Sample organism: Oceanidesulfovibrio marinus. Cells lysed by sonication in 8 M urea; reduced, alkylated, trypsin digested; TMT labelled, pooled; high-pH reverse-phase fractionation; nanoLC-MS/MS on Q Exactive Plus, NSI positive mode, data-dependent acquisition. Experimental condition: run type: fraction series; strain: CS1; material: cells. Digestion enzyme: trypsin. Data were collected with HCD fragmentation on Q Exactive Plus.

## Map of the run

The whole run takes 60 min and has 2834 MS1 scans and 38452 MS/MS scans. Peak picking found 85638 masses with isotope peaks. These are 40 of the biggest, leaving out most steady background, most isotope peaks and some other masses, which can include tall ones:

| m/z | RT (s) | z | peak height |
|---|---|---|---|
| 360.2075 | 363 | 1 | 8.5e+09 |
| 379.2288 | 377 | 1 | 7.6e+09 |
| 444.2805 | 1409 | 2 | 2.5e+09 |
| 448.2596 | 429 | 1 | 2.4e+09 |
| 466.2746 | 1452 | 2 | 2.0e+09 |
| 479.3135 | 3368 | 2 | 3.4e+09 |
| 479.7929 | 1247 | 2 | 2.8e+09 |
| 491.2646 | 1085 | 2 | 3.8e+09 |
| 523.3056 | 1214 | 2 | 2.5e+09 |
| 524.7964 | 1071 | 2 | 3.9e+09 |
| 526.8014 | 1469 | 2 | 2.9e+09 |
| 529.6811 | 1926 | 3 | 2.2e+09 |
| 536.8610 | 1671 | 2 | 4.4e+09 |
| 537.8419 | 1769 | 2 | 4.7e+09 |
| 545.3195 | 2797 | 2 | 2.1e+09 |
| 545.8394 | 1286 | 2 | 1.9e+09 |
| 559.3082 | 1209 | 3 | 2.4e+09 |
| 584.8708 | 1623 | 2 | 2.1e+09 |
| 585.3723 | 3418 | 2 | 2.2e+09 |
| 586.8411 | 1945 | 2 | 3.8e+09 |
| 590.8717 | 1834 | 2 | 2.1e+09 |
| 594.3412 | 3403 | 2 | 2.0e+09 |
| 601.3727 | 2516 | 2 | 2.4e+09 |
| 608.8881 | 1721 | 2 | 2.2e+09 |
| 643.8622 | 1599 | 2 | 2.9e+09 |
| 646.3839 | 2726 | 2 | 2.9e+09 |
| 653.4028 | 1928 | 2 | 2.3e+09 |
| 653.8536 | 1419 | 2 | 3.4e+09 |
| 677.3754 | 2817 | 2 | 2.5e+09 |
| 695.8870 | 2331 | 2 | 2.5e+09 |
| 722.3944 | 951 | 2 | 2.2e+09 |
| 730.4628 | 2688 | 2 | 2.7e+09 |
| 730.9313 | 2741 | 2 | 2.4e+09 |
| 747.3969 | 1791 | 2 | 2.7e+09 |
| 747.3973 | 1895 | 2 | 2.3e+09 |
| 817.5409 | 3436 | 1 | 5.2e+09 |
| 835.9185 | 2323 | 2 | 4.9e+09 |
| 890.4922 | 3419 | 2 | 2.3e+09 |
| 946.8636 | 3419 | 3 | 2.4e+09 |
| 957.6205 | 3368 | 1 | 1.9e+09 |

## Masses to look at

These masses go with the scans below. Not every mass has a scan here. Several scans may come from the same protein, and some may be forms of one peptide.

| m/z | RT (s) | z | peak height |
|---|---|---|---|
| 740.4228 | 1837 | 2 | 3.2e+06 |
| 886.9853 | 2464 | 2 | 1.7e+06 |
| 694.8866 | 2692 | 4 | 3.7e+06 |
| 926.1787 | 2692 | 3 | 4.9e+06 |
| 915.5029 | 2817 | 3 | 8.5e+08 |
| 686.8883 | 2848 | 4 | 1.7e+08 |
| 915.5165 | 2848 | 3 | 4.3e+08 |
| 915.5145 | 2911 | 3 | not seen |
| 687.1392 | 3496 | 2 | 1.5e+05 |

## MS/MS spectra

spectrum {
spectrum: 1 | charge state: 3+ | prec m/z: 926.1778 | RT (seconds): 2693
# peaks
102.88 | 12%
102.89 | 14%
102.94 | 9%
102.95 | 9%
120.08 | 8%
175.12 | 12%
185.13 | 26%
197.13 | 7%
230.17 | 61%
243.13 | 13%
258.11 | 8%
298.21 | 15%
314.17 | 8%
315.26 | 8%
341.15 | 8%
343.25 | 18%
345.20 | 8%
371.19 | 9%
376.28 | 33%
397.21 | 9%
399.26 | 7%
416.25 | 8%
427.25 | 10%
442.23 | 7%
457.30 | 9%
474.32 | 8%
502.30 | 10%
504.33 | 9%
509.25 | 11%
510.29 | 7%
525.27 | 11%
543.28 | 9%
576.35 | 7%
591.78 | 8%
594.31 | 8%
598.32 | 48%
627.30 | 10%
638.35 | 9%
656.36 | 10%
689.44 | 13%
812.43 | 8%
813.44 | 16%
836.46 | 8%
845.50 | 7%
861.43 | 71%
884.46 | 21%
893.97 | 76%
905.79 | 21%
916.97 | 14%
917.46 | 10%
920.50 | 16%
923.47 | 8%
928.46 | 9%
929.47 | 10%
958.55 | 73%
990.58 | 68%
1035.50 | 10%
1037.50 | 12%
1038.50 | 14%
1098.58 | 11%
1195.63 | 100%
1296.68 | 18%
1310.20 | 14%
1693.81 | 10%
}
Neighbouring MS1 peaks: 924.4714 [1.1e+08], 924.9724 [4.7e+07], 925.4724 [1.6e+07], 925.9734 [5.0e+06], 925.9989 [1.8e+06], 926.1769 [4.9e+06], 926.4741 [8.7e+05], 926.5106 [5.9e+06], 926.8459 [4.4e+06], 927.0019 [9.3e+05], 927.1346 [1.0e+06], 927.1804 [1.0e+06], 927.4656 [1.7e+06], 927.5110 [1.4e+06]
Marked peaks:
ion	m/z
y1 +K[TMT6plex]	376.28
y2 +Q	504.33
y6	990.58
y10++	845.50
y12++ +PE	958.55
b1 +[TMT6plex]-I	343.25
b2 +N	457.30
b5 +W[Dioxidation]AD	861.43
b10++	836.46
b11++ +D	893.97
a1	315.26
p-NH3+++	920.50
imm. F	120.08
cleaved tag	230.17
Proposed peptides:
  [TMT6plex]-INW[Dioxidation]ADPEINK[TMT6plex]DPEFLQK[TMT6plex] - 85%

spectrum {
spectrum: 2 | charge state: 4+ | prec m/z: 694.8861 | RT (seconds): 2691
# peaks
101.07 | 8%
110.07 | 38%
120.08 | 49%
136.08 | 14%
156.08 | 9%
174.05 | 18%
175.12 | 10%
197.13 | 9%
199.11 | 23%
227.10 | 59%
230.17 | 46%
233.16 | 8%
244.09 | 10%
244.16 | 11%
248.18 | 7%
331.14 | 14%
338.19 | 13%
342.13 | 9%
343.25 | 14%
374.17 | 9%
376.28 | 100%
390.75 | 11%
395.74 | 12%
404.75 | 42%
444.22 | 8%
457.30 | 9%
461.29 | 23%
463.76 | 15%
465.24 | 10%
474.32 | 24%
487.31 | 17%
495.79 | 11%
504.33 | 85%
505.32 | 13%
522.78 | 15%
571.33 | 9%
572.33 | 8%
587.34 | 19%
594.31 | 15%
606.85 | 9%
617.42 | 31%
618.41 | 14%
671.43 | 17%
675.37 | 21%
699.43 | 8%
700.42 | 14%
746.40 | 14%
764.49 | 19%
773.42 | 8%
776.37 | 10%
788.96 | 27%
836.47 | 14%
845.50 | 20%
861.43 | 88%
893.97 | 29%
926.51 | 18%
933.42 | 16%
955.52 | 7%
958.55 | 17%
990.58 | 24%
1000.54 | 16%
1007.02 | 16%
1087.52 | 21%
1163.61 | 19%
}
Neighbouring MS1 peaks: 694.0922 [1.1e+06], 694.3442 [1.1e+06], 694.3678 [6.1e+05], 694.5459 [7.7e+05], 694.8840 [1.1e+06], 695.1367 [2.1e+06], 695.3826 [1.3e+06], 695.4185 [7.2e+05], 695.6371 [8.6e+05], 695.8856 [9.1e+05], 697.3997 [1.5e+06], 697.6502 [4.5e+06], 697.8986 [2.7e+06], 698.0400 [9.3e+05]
The same neutral mass as scan 1, in a different charge state and at about the same time. The peaks in common include that scan's b5, b10++, b11++, y1, y2, y6, y10++ and y12++.
Marked peaks:
ion	m/z
y1 +K[TMT6plex]	376.28
y2 +Q	504.33
y3 +L	617.42
y4 +F	764.49
y6 +PE	990.58
y6++	495.79
y9++ +NK[TMT6plex]D	788.96
y10++ +I	845.50
y12++ +PE	958.55
b1 +[TMT6plex]-I	343.25
b2 +N	457.30
b3 +W[Dioxidation]	675.37
b4 +A	746.40
b5 +D	861.43
b7 +PE	1087.52
b10++ +INK[TMT6plex]	836.47
b11++ +D	893.97
b13++ +PE	1007.02
y2-NH3	487.31
y2-NH3++	244.16
internal PE-CO	199.11
internal PE	227.10
internal DPE	342.13
internal PEF	374.17
internal NK[TMT6plex]D	587.34
internal INK[TMT6plex]D	700.42
internal PEINK[TMT6plex]D	926.51
imm. Q	101.07
imm. F	120.08
cleaved tag	230.17
Proposed peptides:
  [TMT6plex]-INW[Dioxidation]ADPEINK[TMT6plex]DPEFLQK[TMT6plex] - 90%

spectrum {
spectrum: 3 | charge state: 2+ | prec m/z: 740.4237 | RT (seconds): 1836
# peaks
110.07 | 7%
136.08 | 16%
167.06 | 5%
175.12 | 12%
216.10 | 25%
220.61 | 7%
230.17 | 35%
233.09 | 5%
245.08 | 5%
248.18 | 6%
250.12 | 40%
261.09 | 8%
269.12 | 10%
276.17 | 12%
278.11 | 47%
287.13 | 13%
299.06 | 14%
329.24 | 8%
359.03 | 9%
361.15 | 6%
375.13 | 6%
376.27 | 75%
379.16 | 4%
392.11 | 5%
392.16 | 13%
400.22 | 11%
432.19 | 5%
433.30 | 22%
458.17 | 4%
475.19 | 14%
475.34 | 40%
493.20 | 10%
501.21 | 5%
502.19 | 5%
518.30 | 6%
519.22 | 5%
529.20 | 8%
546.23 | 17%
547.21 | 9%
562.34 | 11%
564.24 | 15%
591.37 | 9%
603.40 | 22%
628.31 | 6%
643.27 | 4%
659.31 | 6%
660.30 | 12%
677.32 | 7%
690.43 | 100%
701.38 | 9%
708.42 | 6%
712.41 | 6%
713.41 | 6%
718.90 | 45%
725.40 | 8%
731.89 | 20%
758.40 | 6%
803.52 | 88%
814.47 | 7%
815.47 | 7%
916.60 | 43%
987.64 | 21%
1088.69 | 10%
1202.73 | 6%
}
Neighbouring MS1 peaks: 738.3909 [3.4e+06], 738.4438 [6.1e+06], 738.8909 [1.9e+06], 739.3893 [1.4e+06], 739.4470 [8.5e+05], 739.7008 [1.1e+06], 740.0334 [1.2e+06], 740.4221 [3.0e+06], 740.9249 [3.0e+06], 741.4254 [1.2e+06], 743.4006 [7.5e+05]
Marked peaks:
ion	m/z
y1 +K[TMT6plex]	376.27
y2 +V	475.34
y3 +Q	603.40
y4 +S	690.43
y5 +I	803.52
y6 +I	916.60
y7 +A	987.64
y8 +T	1088.69
y9 +N	1202.73
b2 +NY	278.11
b3 +N	392.16
b4 +T	493.20
b5 +A	564.24
b6 +I	677.32
b2-NH3	261.09
b3-NH3	375.13
b4-H2O	475.19
b5-H2O	546.23
b5-NH3	547.21
b6-H2O	659.31
b6-NH3	660.30
a2	250.12
internal NT	216.10
internal NTA-H2O	269.12
internal NTA	287.13
internal YNT-H2O	361.15
internal YNT	379.16
internal NTAI	400.22
imm. Y	136.08
cleaved tag	230.17
Proposed peptides:
  NYNTAIISQVK[TMT6plex] - 99%

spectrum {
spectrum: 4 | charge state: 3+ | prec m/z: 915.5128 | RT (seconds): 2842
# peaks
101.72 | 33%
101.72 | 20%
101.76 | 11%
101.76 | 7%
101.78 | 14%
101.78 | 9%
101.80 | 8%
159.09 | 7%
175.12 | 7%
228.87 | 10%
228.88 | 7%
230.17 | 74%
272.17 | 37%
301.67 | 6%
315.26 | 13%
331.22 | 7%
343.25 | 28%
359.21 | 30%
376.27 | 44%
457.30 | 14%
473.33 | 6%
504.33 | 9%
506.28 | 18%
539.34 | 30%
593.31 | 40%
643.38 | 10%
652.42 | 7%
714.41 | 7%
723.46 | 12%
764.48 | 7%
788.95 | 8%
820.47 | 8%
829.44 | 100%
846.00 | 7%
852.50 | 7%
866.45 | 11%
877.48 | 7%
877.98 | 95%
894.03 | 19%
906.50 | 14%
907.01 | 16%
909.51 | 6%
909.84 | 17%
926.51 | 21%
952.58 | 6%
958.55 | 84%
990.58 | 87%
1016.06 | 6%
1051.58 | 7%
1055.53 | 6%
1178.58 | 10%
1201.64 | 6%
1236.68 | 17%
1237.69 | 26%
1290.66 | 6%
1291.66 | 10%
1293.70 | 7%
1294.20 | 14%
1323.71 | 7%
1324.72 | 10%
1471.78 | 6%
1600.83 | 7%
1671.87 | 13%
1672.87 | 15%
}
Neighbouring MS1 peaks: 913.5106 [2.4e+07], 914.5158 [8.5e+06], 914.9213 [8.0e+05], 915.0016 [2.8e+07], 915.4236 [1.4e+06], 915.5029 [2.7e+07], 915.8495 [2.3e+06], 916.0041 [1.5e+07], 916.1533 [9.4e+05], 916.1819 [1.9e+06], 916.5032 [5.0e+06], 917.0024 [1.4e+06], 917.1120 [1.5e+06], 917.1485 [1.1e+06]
Relative to scan 1, this peptide measures about 32.00 Da lighter. Recurring here: that scan's b1, b2, y1, y2, y6 and y12++. Shifted by that mass, divided by the ion's charge: that scan's b5 to 829.44, b10++ to 820.47, b11++ to 877.98.
Marked peaks:
ion	m/z
y1 +K[TMT6plex]	376.27
y2 +Q	504.33
y4 +FL	764.48
y6 +PE	990.58
y9++ +NK[TMT6plex]D	788.95
y12++ +PEI	958.55
y13++ +D	1016.06
y14++ +A	1051.58
y16++ +NW	1201.64
b1 +[TMT6plex]-I	343.25
b2 +N	457.30
b3 +W	643.38
b4 +A	714.41
b5 +D	829.44
b7 +PE	1055.53
b10++ +INK[TMT6plex]	820.47
b11++ +D	877.98
a1	315.26
p-H2O+++	909.51
p-NH3+++	909.84
internal PEINK[TMT6plex]D	926.51
imm. W	159.09
cleaved tag	230.17
Proposed peptides:
  [TMT6plex]-INWADPEINK[TMT6plex]DPEFLQK[TMT6plex] - 99%
Likely co-fragmented peptide: [TMT6plex]-EFSPGMVEAIYK[TMT6plex] [z=2] - b2 506.28, y2 539.34, b3 593.31, y3 652.42, y4 723.46, y5 852.50, y9 1236.68, b10 1290.66, y10 1323.71

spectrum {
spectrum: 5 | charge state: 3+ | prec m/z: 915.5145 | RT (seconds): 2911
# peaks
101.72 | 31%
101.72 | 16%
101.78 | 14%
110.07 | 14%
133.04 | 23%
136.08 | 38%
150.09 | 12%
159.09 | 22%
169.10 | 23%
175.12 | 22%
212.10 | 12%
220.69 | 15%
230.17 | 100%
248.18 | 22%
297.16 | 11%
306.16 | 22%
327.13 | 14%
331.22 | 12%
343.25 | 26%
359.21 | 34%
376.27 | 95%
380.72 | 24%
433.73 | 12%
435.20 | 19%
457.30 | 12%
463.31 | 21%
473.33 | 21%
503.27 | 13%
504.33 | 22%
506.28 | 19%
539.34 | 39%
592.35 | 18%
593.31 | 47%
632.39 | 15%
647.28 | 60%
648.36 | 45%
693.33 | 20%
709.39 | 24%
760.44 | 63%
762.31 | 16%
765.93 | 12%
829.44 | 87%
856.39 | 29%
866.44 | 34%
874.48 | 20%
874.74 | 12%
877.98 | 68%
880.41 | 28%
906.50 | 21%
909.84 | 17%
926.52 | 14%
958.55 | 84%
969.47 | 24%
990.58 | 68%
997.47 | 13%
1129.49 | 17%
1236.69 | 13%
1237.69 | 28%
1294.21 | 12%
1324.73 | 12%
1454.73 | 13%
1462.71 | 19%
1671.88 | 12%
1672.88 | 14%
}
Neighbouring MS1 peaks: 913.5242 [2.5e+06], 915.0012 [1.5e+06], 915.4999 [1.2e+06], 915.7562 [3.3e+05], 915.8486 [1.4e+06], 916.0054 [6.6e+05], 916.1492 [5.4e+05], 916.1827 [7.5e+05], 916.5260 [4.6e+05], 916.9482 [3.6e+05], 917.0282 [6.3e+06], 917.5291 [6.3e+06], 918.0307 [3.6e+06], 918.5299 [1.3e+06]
Same precursor as scan 4. Shared peaks include that scan's b1, b2, b5, b11++, y1, y2, y6 and y12++.
Marked peaks:
ion	m/z
y1 +K[TMT6plex]	376.27
y2 +Q	504.33
y6	990.58
y12++	958.55
b1 +[TMT6plex]-I	343.25
b2 +N	457.30
b5 +WAD	829.44
b11++	877.98
p-NH3+++	909.84
internal PEINK[TMT6plex]D	926.52
imm. W	159.09
cleaved tag	230.17
Proposed peptides:
  [TMT6plex]-INWADPEINK[TMT6plex]DPEFLQK[TMT6plex] - 90%

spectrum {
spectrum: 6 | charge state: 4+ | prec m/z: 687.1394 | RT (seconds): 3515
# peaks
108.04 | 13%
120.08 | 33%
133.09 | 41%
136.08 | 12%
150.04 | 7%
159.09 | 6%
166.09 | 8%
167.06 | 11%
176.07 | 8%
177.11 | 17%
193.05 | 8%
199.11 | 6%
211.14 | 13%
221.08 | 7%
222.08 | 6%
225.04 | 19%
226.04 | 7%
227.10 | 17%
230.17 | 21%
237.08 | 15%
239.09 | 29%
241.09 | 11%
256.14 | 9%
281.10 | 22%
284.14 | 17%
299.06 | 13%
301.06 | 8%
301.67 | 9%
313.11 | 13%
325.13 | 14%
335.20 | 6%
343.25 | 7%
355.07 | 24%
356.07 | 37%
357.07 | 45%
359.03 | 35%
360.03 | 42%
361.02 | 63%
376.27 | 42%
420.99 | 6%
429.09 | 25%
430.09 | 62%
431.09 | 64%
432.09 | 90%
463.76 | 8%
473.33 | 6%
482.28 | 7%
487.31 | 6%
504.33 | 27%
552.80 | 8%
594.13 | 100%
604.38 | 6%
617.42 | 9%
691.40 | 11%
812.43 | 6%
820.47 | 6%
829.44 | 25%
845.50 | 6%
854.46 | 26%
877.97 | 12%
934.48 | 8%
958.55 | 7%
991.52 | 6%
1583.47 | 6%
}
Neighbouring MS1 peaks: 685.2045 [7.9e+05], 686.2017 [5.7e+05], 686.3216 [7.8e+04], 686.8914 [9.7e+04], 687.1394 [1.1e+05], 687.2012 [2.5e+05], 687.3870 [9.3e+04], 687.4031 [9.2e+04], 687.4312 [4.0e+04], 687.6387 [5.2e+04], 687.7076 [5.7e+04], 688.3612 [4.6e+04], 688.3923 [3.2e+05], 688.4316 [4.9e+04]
Marked peaks:
ion	m/z
y1 +K[TMT6plex]	376.27
y2 +Q	504.33
y3 +L	617.42
y10++	845.50
y12++ +PE	958.55
b1 +[TMT6plex]-I	343.25
b5	829.44
b10++	820.47
b11++ +D	877.97
y2-NH3	487.31
imm. F	120.08
imm. W	159.09
cleaved tag	230.17
Proposed peptides:
  [TMT6plex]-INWADPEINK[TMT6plex]DPEFLQK[TMT6plex] with an M+1 precursor - 90%

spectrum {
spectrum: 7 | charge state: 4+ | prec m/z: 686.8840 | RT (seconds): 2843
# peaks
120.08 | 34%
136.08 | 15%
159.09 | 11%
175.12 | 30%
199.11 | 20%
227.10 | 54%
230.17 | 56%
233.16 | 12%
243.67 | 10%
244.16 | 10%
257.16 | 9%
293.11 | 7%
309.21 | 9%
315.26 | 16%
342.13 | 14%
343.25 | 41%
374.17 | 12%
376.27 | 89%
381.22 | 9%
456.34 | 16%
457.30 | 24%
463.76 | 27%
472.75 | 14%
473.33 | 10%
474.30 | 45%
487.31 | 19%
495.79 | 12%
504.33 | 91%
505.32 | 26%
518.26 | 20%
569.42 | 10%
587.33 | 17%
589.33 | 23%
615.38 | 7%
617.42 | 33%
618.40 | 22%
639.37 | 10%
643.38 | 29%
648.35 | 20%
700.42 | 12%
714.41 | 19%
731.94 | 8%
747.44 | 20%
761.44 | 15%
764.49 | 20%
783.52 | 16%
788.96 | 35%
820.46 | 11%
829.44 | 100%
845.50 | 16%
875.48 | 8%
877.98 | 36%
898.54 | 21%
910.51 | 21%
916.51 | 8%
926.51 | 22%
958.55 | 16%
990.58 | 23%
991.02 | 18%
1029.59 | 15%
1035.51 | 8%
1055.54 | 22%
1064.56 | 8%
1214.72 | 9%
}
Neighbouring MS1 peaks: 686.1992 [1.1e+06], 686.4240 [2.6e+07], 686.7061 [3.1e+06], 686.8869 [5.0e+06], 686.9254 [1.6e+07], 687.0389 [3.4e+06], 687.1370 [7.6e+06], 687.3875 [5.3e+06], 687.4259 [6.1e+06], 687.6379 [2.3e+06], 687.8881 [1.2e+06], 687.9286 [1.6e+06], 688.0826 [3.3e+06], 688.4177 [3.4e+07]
Same neutral mass as scan 4, in a different charge state and at about the same time. Recurring here: scan 4's b10++, b11++, y1, y2, y4, y6, y9++ and y12++.
Marked peaks:
ion	m/z
y1 +K[TMT6plex]	376.27
y2 +Q	504.33
y3 +L	617.42
y3++	309.21
y4 +F	764.49
y6 +PE	990.58
y6++	495.79
y8++ +K[TMT6plex]D	731.94
y9++ +N	788.96
y10++ +I	845.50
y12++ +PE	958.55
y12+++	639.37
b1 +[TMT6plex]-I	343.25
b2 +N	457.30
b3 +W	643.38
b4 +A	714.41
b5 +D	829.44
b7 +PE	1055.54
b10++ +INK[TMT6plex]	820.46
b11++ +D	877.98
b13++ +PE	991.02
b14++ +F	1064.56
y2-NH3	487.31
y2-NH3++	244.16
a1	315.26
a3	615.38
internal PE-CO	199.11
internal PE	227.10
internal DPE	342.13
internal PEF	374.17
internal EFLQ	518.26
internal NK[TMT6plex]D	587.33
internal INK[TMT6plex]D	700.42
internal PEINK[TMT6plex]D	926.51
imm. F	120.08
imm. W	159.09
cleaved tag	230.17
Proposed peptides:
  [TMT6plex]-INWADPEINK[TMT6plex]DPEFLQK[TMT6plex] - 99%
Likely co-fragmented peptide: [TMT6plex]-ILIVDDSIVR [z=2] - y1 175.12, b2 456.34, y4 474.30, b3 569.42, y5 589.33, b5 783.52, b6 898.54, y8 916.51, y9 1029.59

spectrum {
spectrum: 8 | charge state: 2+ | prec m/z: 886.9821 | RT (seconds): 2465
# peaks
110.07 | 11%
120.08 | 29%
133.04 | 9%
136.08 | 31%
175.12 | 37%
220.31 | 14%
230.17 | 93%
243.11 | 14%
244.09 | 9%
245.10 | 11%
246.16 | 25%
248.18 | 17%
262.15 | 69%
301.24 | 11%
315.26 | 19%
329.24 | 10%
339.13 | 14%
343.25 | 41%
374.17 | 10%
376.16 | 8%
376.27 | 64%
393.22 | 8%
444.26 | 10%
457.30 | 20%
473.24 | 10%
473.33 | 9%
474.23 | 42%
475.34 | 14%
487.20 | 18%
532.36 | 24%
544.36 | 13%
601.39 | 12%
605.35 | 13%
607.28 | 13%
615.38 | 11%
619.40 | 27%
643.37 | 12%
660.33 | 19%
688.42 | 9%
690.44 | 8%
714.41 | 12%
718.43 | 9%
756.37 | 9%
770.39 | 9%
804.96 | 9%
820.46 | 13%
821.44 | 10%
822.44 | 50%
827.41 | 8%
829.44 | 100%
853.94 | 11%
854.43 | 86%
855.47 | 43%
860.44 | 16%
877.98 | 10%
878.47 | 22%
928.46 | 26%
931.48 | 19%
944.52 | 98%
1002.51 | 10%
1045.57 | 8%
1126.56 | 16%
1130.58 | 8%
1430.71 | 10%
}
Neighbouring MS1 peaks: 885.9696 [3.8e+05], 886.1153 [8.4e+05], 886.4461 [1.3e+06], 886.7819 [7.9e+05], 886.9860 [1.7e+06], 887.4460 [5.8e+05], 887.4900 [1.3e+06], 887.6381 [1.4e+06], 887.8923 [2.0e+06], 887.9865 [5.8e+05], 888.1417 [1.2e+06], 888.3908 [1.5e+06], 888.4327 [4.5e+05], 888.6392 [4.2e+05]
Relative to scan 7, this peptide measures about 971.56 Da lighter. Recurring here: that scan's b1, b2, b3, b4, b5 and b10++.
Marked peaks:
ion	m/z
y3 +NK[TMT6plex]D	605.35
y4 +I	718.43
y6 +PE	944.52
y8 +AD	1130.58
y10 +NW	1430.71
b1 +[TMT6plex]-I	343.25
b2 +N	457.30
b3 +W	643.37
b4 +A	714.41
b5 +D	829.44
b10++	820.46
a1	315.26
a3	615.38
p-H2O++	877.98
p-NH3++	878.47
internal NWAD	487.20
cleaved tag	230.17
Proposed peptides:
  [TMT6plex]-INWADPEINK[TMT6plex]D - 99%

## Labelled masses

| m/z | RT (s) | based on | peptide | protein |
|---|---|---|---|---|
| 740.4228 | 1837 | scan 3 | NYNTAIISQVK[TMT6plex] | Phosphoenolpyruvate synthase (A0A6P1ZK04) |
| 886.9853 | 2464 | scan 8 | [TMT6plex]-INWADPEINK[TMT6plex]D | Phosphoenolpyruvate synthase (A0A6P1ZK04) |
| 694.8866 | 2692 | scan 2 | [TMT6plex]-INW[Dioxidation]ADPEINK[TMT6plex]DPEFLQK[TMT6plex] | Phosphoenolpyruvate synthase (A0A6P1ZK04) |
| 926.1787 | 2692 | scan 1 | [TMT6plex]-INW[Dioxidation]ADPEINK[TMT6plex]DPEFLQK[TMT6plex] | Phosphoenolpyruvate synthase (A0A6P1ZK04) |
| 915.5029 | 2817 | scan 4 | [TMT6plex]-INWADPEINK[TMT6plex]DPEFLQK[TMT6plex] | Phosphoenolpyruvate synthase (A0A6P1ZK04) |
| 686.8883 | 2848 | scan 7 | [TMT6plex]-INWADPEINK[TMT6plex]DPEFLQK[TMT6plex] | Phosphoenolpyruvate synthase (A0A6P1ZK04) |
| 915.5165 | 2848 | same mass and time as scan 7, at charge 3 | [TMT6plex]-INWADPEINK[TMT6plex]DPEFLQK[TMT6plex] | Phosphoenolpyruvate synthase (A0A6P1ZK04) |
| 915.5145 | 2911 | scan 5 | [TMT6plex]-INWADPEINK[TMT6plex]DPEFLQK[TMT6plex] | Phosphoenolpyruvate synthase (A0A6P1ZK04) |
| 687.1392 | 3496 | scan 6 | [TMT6plex]-INWADPEINK[TMT6plex]DPEFLQK[TMT6plex] with an M+1 precursor | Phosphoenolpyruvate synthase (A0A6P1ZK04) |

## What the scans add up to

- Scans 1, 2, 3, 4, 5, 6, 7 and 8: 3 peptides of Phosphoenolpyruvate synthase (DQK91_06945, A0A6P1ZK04). These scans cover residues 57-67 and 107-123 of its 1201 residues.